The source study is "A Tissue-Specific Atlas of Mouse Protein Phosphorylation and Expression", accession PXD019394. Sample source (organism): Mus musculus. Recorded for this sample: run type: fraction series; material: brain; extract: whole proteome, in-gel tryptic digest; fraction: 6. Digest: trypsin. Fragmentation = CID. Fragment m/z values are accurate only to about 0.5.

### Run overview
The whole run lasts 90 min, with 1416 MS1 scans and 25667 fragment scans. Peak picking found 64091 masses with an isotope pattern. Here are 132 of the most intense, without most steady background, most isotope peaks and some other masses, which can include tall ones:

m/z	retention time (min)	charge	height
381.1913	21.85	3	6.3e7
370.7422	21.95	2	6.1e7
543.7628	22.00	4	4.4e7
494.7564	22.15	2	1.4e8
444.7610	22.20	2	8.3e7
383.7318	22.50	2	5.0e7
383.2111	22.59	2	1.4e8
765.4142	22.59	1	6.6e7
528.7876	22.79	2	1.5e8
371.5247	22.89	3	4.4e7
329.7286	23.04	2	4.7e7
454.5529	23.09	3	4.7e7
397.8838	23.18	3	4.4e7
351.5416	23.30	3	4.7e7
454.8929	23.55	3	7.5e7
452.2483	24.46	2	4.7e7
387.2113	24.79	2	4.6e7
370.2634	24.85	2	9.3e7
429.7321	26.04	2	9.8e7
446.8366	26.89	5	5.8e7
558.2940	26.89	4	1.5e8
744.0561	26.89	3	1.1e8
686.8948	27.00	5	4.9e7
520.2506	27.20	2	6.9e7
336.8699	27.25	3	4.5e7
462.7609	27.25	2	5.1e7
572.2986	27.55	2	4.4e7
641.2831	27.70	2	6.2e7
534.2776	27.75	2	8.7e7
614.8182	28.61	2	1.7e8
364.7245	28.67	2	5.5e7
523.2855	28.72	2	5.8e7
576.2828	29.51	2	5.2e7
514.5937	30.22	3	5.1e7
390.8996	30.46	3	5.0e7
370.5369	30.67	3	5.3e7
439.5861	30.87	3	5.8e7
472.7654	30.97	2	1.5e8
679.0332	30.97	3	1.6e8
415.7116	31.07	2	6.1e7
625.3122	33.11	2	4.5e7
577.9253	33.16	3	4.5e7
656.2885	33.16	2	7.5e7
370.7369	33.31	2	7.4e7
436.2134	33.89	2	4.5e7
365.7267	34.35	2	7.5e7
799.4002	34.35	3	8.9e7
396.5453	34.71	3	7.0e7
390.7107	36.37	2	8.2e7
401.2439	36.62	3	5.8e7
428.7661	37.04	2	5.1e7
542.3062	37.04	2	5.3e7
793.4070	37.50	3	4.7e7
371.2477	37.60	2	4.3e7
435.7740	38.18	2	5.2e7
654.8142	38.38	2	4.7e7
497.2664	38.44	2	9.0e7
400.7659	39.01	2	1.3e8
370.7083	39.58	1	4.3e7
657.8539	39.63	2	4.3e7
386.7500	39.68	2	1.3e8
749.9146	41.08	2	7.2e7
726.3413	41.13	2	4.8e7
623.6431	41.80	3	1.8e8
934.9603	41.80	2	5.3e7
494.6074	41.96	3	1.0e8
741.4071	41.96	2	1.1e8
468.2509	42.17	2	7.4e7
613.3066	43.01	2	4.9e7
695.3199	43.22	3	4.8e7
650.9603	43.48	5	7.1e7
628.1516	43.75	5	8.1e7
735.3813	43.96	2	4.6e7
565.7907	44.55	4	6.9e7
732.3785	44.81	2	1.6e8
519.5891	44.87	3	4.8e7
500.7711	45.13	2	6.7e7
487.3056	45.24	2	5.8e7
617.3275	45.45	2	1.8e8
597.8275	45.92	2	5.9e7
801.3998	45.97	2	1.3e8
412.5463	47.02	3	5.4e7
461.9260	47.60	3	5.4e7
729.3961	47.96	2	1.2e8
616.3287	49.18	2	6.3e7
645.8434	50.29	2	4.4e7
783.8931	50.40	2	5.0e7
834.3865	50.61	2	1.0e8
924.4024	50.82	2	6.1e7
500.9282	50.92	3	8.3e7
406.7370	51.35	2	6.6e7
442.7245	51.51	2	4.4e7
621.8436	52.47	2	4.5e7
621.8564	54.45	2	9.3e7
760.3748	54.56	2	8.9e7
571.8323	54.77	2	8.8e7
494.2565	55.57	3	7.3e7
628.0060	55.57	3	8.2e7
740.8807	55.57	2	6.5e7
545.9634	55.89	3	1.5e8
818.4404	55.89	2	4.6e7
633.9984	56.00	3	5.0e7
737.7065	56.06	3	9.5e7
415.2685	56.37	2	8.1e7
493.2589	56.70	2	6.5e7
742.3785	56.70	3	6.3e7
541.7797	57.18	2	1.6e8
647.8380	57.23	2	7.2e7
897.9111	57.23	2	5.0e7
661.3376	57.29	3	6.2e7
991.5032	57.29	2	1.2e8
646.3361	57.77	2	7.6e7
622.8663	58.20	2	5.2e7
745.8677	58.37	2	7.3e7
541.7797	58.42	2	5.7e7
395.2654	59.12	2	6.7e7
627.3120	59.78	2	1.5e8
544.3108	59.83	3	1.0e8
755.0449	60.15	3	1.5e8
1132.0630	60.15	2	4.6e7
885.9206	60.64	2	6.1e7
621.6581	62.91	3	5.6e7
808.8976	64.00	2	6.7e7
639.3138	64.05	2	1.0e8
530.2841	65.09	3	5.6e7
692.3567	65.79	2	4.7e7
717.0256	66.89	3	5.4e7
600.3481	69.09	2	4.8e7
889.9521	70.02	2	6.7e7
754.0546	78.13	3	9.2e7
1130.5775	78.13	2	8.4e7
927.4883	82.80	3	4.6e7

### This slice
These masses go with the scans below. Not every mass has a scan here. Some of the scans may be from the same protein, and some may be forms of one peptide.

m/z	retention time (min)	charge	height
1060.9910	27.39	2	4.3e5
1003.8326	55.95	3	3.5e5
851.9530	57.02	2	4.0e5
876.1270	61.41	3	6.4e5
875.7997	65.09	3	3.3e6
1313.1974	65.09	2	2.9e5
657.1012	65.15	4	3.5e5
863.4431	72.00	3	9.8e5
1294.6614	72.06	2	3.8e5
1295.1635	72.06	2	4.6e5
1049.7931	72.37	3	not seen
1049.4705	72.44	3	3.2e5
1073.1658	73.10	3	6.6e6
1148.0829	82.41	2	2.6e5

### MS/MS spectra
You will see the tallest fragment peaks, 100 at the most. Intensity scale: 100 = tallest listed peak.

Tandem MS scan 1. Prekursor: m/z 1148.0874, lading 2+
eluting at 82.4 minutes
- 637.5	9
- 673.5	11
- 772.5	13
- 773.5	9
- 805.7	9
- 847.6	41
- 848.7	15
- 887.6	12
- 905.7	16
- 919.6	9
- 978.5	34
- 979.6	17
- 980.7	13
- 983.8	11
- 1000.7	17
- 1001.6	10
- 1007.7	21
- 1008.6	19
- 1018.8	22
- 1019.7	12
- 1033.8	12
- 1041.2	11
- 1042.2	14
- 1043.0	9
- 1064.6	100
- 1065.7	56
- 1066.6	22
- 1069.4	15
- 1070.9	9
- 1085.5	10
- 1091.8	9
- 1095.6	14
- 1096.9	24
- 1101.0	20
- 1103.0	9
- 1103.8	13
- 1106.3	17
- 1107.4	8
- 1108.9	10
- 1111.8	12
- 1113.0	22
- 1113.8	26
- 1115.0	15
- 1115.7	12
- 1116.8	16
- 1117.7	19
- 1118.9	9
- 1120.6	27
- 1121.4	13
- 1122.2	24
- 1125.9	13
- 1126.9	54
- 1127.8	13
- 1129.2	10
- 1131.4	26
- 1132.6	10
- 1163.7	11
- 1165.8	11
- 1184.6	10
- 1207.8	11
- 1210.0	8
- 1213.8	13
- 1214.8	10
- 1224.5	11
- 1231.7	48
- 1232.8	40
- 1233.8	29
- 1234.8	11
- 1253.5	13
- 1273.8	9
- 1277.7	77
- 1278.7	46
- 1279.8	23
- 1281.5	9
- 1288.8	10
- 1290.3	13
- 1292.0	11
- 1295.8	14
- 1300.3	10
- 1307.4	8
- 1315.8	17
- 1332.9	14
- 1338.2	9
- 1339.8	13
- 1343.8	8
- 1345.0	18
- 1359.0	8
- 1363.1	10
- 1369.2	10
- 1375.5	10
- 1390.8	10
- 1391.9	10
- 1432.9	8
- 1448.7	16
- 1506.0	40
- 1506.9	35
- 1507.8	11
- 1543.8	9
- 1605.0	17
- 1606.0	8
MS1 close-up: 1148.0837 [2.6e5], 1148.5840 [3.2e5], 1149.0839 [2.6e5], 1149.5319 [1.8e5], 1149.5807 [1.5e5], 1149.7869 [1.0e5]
Assignment: TIDVDFVDINVGC(+57.02)PIDLVYK, 0.99
Assigned peaks:
- y5, 637.5
- b6-H2O, 673.5
- b7-H2O, 772.5
- y7, 847.6
- y7+i, 848.7
- b8-H2O, 887.6
- b8, 905.7
- y17^2, 983.8
- b9-H2O, 1000.7
- b9-H2O+i, 1001.6
- y8, 1007.7
- b9, 1018.8
- b9+i, 1019.7
- y9, 1064.6
- y9+i, 1065.7
- y10, 1163.7
- b11-H2O, 1213.8
- b11, 1231.7
- b11+i, 1232.8
- y11, 1277.7
- y11+i, 1278.7
- b12, 1288.8
- y12, 1390.8
- y12+i, 1391.9
- b13, 1448.7
- y13, 1506.0
- y13+i, 1506.9
- y14, 1605.0
- y14+i, 1606.0

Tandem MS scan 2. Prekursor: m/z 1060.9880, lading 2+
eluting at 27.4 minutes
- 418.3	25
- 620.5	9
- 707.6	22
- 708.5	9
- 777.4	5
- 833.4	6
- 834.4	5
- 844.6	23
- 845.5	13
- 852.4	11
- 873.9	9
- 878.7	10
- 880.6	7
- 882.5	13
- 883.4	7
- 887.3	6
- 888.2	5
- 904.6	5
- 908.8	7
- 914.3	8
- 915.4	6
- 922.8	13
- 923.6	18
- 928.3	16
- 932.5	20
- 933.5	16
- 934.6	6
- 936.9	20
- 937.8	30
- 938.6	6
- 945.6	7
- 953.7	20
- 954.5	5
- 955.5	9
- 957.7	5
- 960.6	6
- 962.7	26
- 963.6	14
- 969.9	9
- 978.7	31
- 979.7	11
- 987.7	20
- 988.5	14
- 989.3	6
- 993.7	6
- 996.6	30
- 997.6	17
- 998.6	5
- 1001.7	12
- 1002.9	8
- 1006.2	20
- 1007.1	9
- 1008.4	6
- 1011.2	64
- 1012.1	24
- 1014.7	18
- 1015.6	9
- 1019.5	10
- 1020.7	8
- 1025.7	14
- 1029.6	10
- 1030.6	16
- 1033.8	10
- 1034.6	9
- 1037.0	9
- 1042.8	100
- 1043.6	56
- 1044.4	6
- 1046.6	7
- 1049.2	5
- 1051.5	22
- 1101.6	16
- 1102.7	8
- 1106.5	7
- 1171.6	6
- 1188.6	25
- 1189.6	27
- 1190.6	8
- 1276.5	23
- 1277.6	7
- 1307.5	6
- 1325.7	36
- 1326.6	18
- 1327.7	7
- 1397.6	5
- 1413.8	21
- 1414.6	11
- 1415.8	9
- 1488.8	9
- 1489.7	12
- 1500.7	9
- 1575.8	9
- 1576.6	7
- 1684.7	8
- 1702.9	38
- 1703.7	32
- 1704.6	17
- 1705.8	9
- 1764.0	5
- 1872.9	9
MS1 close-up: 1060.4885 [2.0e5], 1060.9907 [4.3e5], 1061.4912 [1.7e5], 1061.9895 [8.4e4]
Assignment: VPC(+57.02)STSYHSSGLHSSDGITK via the M+1 peak, 0.99
Assigned peaks:
- y4, 418.3
- y6, 620.5
- y7, 707.6
- y7+i, 708.5
- b7-H2O, 777.4
- y8, 844.6
- y8+i, 845.5
- b17^2, 880.6
- y17^2, 882.5
- a8, 904.6
- b8-H2O, 914.3
- b8-H2O+i, 915.4
- b8, 932.5
- y9, 957.7
- y18^2, 962.7
- b19-H2O^2, 978.7
- b19^2, 987.7
- y19^2, 1011.2
- y10, 1014.7
- y10+i, 1015.6
- b9, 1019.5
- b9+i, 1020.7
- parent-H2O^2, 1051.5
- y11, 1101.6
- y11+i, 1102.7
- b10, 1106.5
- y12-NH3, 1171.6
- y12, 1188.6
- b12, 1276.5
- b12+i, 1277.6
- y13, 1325.7
- y13+i, 1326.6
- b13, 1413.8
- b13+i, 1414.6
- y14, 1488.8
- b14, 1500.7
- y15, 1575.8
- y15+i, 1576.6
- b16-H2O, 1684.7
- b16, 1702.9
- b16+i, 1703.7
- y17, 1764.0
- b18, 1872.9

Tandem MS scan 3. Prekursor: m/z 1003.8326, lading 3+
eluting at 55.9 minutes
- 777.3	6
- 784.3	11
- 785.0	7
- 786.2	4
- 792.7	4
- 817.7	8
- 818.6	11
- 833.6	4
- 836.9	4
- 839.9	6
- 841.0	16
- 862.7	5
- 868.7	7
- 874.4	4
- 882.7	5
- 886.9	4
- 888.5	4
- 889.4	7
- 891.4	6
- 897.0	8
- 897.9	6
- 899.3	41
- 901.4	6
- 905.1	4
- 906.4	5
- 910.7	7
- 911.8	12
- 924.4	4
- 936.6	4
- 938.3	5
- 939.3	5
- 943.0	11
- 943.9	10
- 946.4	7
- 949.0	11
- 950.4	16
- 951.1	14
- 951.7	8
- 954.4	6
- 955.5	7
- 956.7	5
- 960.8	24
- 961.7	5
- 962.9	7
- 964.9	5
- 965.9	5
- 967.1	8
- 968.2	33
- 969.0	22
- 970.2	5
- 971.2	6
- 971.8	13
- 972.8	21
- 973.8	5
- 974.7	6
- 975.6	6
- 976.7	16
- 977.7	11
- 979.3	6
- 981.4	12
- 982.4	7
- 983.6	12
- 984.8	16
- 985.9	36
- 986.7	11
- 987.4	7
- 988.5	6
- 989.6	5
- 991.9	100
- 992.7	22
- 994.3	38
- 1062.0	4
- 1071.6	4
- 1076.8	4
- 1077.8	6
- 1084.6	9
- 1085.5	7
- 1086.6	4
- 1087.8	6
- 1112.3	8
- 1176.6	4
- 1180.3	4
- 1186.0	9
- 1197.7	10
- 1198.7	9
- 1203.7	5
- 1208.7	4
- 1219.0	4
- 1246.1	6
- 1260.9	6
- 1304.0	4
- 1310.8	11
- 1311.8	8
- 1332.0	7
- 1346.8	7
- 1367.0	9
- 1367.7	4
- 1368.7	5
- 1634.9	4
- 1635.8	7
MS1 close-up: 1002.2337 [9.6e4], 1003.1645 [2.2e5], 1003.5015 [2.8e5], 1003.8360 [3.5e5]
Assignment: QFAGPHFAAVNSNN(+0.98)EIIITDFHNHSVK via the M+1 peak, 0.35; or QFAGPHFAAVNSN(+0.98)NEIIITDFHNHSVK via the M+1 peak, 0.35; or QFAGPHFAAVN(+0.98)SNNEIIITDFHNHSVK via the M+1 peak, 0.10
Assigned peaks, assuming the first:
- b15-H2O^2, 784.3
- b16-H2O^2, 841.0
- y25^3, 911.8
- y26^3, 960.8
- y8, 983.6
- y17^2, 991.9
- y9, 1084.6
- y9+i, 1085.5
- y21^2, 1186.0
- y10, 1197.7
- y10+i, 1198.7
- y11, 1310.8
- y11+i, 1311.8
- y25^2, 1367.0

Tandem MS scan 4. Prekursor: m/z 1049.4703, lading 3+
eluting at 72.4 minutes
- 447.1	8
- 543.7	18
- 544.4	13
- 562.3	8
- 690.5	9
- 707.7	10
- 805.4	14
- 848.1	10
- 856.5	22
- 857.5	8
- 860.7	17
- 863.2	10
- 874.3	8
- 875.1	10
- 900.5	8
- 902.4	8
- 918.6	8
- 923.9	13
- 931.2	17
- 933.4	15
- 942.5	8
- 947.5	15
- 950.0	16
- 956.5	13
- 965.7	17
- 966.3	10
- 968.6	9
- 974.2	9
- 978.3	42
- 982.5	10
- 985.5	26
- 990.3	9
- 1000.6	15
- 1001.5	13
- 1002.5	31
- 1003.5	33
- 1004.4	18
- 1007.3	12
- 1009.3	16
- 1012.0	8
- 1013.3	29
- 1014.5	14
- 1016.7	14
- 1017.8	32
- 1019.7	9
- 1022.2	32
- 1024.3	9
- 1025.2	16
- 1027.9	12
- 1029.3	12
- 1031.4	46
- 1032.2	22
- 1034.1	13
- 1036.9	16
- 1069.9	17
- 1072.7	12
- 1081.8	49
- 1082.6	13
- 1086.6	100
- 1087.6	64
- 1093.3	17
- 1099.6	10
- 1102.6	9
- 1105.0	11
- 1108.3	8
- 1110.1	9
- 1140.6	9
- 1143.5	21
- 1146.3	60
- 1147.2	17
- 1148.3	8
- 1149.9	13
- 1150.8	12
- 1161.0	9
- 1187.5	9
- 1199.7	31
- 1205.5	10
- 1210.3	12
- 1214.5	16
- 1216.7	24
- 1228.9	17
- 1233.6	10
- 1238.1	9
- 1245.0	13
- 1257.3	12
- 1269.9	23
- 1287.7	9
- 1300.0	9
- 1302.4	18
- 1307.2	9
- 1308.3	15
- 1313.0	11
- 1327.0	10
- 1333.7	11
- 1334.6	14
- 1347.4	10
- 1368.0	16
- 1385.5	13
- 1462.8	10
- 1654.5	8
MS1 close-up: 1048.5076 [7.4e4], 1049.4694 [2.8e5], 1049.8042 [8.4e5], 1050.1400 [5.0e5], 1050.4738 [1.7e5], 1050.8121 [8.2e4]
Assignment: STYEEFVEGTGSLDEDTSLPEGLQDWNK, 0.90
Assigned peaks:
- y4, 562.3
- y5, 690.5
- b7, 856.5
- b7+i, 857.5
- y7, 860.7
- y17^2, 974.2
- b8, 985.5
- y18^2, 1002.5
- b19-H2O^2, 1022.2
- b19^2, 1031.4
- y20^2, 1081.8
- y9, 1086.6
- y9+i, 1087.6
- y21^2, 1146.3
- y10, 1199.7
- b12, 1287.7
- y24^2, 1333.7

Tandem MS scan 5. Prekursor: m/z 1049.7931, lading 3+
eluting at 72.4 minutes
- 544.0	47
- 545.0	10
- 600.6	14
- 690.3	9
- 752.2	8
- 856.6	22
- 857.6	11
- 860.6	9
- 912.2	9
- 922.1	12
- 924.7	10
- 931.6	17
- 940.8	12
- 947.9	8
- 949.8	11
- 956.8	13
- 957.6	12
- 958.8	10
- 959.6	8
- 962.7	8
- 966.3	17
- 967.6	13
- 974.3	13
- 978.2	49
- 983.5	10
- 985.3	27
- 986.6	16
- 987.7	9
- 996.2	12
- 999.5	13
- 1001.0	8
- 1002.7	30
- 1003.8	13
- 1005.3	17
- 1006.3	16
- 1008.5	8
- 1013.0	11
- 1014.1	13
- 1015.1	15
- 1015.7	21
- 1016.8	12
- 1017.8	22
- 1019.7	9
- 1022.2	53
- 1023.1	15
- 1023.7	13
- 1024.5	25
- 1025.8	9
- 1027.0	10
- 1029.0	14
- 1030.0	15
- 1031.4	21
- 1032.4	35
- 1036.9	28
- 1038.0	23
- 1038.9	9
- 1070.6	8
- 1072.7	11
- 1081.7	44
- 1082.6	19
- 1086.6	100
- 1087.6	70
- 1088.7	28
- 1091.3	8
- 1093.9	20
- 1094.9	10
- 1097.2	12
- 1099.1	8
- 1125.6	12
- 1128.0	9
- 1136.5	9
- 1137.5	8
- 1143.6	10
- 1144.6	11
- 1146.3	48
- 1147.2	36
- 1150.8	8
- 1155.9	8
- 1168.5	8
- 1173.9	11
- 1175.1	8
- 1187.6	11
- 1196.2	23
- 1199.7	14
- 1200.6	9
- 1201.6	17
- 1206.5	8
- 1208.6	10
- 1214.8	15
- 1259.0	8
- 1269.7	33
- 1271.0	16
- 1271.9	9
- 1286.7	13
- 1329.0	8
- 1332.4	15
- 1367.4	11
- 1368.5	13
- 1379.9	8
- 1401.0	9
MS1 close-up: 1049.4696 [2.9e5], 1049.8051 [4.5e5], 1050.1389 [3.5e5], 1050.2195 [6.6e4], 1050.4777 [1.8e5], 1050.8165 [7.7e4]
Assignment: unknown

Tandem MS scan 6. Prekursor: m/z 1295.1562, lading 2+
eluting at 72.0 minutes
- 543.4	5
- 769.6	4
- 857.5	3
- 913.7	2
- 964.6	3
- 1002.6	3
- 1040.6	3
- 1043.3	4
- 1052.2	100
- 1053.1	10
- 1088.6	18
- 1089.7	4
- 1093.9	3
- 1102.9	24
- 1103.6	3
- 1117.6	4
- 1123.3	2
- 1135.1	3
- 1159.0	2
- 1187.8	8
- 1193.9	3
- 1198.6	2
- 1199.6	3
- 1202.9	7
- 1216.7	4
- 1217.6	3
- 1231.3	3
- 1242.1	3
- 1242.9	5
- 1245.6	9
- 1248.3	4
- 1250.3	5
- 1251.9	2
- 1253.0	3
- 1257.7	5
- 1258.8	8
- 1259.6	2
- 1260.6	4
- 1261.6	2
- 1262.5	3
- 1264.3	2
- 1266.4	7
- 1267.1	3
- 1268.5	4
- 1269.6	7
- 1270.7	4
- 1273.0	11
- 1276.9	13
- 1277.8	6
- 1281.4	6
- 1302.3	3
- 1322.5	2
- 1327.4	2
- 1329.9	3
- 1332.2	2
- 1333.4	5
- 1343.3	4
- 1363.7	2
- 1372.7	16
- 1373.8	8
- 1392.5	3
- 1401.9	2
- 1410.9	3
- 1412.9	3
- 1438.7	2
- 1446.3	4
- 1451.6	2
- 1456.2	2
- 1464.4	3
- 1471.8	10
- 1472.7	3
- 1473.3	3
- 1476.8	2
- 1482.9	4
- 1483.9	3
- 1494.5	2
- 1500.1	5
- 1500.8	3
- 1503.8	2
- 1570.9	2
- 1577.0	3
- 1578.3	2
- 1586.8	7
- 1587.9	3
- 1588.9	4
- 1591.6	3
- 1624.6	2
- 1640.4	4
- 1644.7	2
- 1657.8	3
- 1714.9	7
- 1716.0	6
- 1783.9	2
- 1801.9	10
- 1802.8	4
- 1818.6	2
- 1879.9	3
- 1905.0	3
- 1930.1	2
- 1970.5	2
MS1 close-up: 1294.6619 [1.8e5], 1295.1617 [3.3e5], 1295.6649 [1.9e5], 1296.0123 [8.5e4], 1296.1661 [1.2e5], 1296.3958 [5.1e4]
Assignment: LASLTPGFSGADVANVC(+57.02)NEAALIAAR via the M+1 peak, 0.90
Assigned peaks:
- y5, 543.4
- b11, 1002.6
- y21^2, 1052.2
- y10, 1088.6
- y22^2, 1102.9
- b12, 1117.6
- y11, 1187.8
- b13-H2O, 1198.6
- b13, 1216.7
- b13+i, 1217.6
- y13, 1372.7
- b15, 1401.9
- y14, 1471.8
- y14+i, 1472.7
- b16-H2O, 1482.9
- b16, 1500.8
- y15, 1586.8
- y15+i, 1587.9
- y16, 1657.8
- y17, 1714.9
- y17+i, 1716.0
- y18-H2O, 1783.9
- y18, 1801.9
- y18+i, 1802.8

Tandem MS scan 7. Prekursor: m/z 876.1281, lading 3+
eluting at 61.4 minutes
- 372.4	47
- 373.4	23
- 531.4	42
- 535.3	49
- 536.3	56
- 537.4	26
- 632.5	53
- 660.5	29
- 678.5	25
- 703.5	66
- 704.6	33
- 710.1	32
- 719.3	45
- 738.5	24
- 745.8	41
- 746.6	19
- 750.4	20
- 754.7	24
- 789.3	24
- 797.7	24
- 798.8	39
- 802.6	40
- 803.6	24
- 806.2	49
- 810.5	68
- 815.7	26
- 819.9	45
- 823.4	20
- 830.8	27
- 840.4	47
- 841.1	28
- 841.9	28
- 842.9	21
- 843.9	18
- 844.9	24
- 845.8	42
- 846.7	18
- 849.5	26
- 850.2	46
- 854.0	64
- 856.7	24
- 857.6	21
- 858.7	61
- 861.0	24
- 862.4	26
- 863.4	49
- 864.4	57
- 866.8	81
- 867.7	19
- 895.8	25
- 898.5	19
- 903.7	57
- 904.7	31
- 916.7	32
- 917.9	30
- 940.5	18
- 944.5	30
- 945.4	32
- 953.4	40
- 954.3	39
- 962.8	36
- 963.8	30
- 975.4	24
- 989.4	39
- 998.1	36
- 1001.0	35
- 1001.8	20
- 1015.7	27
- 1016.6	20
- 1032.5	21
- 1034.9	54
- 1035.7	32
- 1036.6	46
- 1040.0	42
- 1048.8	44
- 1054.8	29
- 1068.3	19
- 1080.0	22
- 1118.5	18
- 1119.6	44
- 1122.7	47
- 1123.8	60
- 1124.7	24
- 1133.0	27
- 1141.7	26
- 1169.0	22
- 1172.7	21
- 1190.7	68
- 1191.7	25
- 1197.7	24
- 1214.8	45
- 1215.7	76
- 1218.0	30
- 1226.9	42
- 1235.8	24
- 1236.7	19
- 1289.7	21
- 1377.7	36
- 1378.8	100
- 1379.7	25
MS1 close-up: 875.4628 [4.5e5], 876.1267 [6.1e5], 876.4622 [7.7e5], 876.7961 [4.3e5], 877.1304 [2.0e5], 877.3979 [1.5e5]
Assignment: SIHNLGTILTTN(+0.98)AVASETVATGEGLR, 0.65; or SIHN(+0.98)LGTILTTNAVASETVATGEGLR, 0.25
Assigned peaks, assuming the first:
- y5, 531.4
- y6, 632.5
- y7, 703.5
- y7+i, 704.6
- b14^2, 719.3
- y15^2, 738.5
- b15^2, 754.7
- y16^2 or b16-H2O^2, 789.3
- y8, 802.6
- y8+i, 803.6
- y9, 903.7
- y9+i, 904.7
- b19^2, 962.8
- b20^2, 998.1
- y10-NH3, 1015.7
- y10-NH3+i, 1016.6
- y10, 1032.5
- b21^2, 1048.8
- b22-H2O^2, 1068.3
- y11, 1119.6
- b23^2, 1141.7
- y12-H2O, 1172.7
- y12, 1190.7
- y12+i, 1191.7
- b25-H2O^2, 1218.0
- b25^2, 1226.9
- y13, 1289.7

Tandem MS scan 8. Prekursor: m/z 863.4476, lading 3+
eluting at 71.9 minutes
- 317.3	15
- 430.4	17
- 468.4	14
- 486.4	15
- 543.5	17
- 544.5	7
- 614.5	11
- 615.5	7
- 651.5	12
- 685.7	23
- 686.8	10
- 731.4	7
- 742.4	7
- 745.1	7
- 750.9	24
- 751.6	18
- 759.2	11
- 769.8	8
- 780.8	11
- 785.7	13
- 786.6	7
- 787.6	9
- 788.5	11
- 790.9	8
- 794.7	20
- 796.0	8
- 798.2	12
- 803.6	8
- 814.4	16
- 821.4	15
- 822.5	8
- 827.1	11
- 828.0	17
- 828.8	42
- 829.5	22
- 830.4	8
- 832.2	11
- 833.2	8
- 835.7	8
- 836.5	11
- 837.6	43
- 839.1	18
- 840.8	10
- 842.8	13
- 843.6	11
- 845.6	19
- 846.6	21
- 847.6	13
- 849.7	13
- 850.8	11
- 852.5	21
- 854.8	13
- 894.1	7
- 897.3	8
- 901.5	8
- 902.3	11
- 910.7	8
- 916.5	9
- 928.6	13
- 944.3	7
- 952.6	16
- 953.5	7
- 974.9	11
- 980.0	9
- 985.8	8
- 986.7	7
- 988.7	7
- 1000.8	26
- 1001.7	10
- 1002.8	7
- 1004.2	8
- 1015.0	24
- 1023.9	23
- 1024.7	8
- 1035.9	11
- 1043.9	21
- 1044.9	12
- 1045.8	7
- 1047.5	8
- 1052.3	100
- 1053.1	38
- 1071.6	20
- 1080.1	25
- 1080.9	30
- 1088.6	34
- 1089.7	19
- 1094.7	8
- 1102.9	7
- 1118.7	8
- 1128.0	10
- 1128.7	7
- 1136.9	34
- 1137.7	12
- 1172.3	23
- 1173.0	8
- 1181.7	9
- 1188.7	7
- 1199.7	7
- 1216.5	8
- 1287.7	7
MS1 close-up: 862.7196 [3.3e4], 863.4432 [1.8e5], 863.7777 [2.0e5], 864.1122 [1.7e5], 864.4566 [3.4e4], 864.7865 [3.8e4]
Assignment: LASLTPGFSGADVANVC(+57.02)NEAALIAAR, 0.90
Assigned peaks:
- y3, 317.3
- y4, 430.4
- b5, 486.4
- y5, 543.5
- y5+i, 544.5
- y6, 614.5
- y12^2, 651.5
- b16^2, 750.9
- b8, 787.6
- y8, 814.4
- y16^2, 829.5
- y18^2, 901.5
- y9, 928.6
- b19^2, 952.6
- y19^2, 974.9
- y21^2, 1052.3
- b22^2, 1080.1
- y10, 1088.6
- y10+i, 1089.7
- b23^2, 1136.9
- b24^2, 1172.3
- b13, 1216.5
- b14, 1287.7

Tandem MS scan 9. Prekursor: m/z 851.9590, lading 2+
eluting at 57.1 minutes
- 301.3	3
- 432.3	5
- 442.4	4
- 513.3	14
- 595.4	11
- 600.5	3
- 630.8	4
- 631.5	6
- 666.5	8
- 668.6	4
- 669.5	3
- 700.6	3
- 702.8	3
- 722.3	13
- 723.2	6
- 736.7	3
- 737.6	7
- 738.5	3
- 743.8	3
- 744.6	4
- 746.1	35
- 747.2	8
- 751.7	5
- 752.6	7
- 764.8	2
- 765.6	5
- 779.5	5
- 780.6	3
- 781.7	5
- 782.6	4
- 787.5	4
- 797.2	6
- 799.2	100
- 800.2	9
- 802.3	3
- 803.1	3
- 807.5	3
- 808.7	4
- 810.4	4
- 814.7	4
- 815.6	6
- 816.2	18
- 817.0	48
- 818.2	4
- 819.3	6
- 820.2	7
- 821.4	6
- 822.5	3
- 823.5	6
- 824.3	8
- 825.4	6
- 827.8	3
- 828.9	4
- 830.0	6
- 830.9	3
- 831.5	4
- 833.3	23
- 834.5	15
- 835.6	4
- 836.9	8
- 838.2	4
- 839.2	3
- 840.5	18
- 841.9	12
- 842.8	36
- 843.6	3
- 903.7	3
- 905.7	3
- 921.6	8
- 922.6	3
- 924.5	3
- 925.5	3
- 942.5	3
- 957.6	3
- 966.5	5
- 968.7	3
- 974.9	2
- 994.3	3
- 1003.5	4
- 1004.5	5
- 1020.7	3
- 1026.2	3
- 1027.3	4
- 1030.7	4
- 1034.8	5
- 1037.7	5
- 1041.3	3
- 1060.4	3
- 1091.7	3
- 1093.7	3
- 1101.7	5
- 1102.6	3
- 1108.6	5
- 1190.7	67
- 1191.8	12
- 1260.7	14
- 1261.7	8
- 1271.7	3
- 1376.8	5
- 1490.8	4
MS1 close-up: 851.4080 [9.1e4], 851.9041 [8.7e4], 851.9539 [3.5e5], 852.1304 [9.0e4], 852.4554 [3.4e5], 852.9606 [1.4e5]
Assignment: VINE(+57.02)PTAAALAYGLDK, 0.90
Assigned peaks:
- y4, 432.3
- b4, 513.3
- y5, 595.4
- y6, 666.5
- y14^2, 746.1
- y7, 779.5
- y7+i, 780.6
- parent-H2O^2, 842.8
- y9-H2O, 903.7
- y9, 921.6
- y9+i, 922.6
- b9, 924.5
- b10, 1037.7
- b11-NH3, 1091.7
- y11, 1093.7
- b11, 1108.6
- y12, 1190.7
- y12+i, 1191.8
- b12, 1271.7
- y13, 1376.8
- y14, 1490.8

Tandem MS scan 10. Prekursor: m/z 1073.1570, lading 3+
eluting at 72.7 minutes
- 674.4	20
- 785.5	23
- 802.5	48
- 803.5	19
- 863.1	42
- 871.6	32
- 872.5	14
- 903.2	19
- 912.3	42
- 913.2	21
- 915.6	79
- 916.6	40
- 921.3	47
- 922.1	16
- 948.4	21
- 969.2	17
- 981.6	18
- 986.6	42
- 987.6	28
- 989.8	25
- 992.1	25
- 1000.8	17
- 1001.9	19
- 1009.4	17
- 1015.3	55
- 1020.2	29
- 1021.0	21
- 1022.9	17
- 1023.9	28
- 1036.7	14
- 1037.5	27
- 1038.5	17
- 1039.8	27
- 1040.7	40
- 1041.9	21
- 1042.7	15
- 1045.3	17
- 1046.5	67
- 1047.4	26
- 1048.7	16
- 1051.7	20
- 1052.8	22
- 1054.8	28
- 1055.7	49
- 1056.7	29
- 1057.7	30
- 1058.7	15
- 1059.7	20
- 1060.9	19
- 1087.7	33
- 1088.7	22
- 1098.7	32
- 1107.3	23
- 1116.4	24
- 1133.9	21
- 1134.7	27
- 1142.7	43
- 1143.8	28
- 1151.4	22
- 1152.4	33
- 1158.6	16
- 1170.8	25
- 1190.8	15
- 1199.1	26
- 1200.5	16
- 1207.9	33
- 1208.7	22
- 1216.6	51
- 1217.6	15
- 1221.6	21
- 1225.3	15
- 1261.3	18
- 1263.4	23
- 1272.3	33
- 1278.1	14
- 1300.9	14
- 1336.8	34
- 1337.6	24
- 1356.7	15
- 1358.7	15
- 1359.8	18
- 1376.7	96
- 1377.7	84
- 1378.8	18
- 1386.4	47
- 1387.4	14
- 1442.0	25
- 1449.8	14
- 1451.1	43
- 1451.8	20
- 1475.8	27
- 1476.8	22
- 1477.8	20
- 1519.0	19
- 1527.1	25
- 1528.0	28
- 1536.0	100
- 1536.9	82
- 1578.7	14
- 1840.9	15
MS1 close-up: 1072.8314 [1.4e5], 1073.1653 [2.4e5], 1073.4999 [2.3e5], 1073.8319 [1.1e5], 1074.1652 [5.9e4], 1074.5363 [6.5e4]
Assignment: SSPSFSSLHYQDAGN(+0.98)YVC(+57.02)ETALQEVEGLK, 0.35; or SSPSFSSLHYQ(+0.98)DAGNYVC(+57.02)ETALQEVEGLK, 0.30; or SSPSFSSLHYQDAGNYVC(+57.02)ETALQEVEGLK via the M+1 peak, 0.05; or SSPSFSSLHYQDAGNYVC(+57.02)ETALQ(+0.98)EVEGLK, 0.05
Assigned peaks, assuming the first:
- y6, 674.4
- y7-NH3, 785.5
- y7, 802.5
- y7+i, 803.5
- y8, 915.6
- y8+i, 916.6
- b17^2, 921.3
- y9, 986.6
- y9+i, 987.6
- y27^3, 1015.3
- y10, 1087.7
- y10+i, 1088.7
- b21^2, 1152.4
- y11, 1216.6
- y11+i, 1217.6
- b11, 1221.6
- b12, 1336.8
- b12+i, 1337.6
- y24^2, 1356.7
- y12-H2O, 1358.7
- y12-NH3, 1359.8
- y12, 1376.7
- y12+i, 1377.7
- b26^2, 1451.1
- y13, 1475.8
- y13+i, 1476.8

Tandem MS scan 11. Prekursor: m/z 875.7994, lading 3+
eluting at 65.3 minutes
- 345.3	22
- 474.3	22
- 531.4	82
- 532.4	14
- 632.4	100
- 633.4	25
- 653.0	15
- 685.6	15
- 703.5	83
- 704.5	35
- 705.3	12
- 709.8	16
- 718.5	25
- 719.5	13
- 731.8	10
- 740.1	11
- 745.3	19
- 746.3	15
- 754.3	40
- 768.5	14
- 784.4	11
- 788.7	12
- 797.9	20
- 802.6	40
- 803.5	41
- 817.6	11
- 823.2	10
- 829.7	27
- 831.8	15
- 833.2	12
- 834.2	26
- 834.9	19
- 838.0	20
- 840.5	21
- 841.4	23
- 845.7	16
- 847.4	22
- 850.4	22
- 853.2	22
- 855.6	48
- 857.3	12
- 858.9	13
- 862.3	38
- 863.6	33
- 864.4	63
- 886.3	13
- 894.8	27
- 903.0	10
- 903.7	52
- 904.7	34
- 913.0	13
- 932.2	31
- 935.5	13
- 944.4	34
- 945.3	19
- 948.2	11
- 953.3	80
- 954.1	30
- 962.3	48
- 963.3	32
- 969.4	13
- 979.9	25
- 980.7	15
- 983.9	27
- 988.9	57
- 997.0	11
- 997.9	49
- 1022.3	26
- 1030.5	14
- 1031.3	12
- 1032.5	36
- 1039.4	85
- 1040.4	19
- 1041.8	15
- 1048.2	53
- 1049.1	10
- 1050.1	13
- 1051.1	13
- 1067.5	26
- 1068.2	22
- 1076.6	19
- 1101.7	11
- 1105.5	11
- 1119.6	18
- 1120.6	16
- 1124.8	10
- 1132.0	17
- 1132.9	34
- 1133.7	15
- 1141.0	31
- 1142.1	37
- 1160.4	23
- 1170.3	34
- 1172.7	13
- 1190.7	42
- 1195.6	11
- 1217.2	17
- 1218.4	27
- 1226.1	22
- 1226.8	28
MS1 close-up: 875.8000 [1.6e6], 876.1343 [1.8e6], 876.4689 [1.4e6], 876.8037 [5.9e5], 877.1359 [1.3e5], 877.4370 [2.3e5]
Assignment: SIHNLGTILTTNAVASETVATGEGLR, 0.99
Assigned peaks:
- y3, 345.3
- y4, 474.3
- y5, 531.4
- y5+i, 532.4
- y6, 632.4
- y7, 703.5
- y7+i, 704.5
- b14^2, 718.5
- b15^2, 754.3
- y16^2 or b16-H2O^2, 788.7
- y8, 802.6
- b17^2, 862.3
- y9 or b18-H2O^2, 903.7
- b19^2, 962.3
- b20^2, 997.9
- y10, 1032.5
- b21^2, 1048.2
- b22^2, 1076.6
- y11-H2O, 1101.7
- y11, 1119.6
- b23^2, 1141.0
- y12-H2O, 1172.7
- y12, 1190.7
- b25^2, 1226.1

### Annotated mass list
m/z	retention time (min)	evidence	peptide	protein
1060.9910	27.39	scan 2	VPC(+57.02)STSYHSSGLHSSDGITK via the M+1 peak	Phactr1
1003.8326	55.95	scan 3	QFAGPHFAAVNSNN(+0.98)EIIITDFHNHSVK via the M+1 peak (only a guess)	Trim2, if the peptide is right
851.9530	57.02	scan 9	VINE(+57.02)PTAAALAYGLDK	Hspa9
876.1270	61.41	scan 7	SIHNLGTILTTN(+0.98)AVASETVATGEGLR (site uncertain)	Trim2
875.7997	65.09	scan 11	SIHNLGTILTTNAVASETVATGEGLR	Trim2
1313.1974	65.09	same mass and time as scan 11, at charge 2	SIHNLGTILTTNAVASETVATGEGLR	Trim2
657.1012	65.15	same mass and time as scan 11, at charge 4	SIHNLGTILTTNAVASETVATGEGLR	Trim2
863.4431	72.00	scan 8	LASLTPGFSGADVANVC(+57.02)NEAALIAAR	Afg3l2
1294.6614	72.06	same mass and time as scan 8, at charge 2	LASLTPGFSGADVANVC(+57.02)NEAALIAAR	Afg3l2
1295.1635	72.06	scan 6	LASLTPGFSGADVANVC(+57.02)NEAALIAAR via the M+1 peak	Afg3l2
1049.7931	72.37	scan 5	unlabelled	-
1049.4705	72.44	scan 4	STYEEFVEGTGSLDEDTSLPEGLQDWNK	Afg3l2
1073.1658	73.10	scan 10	SSPSFSSLHYQDAGN(+0.98)YVC(+57.02)ETALQEVEGLK (only a guess)	Alcam, if the peptide is right
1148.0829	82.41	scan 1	TIDVDFVDINVGC(+57.02)PIDLVYK	Dus3l

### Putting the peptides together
- Scans 4, 6 and 8: 2 peptides of Mitochondrial inner membrane m-AAA protease component AFG3L2 (Afg3l2, Q8JZQ2). These scans cover residues 508-533 and 753-780 of its 802 residues.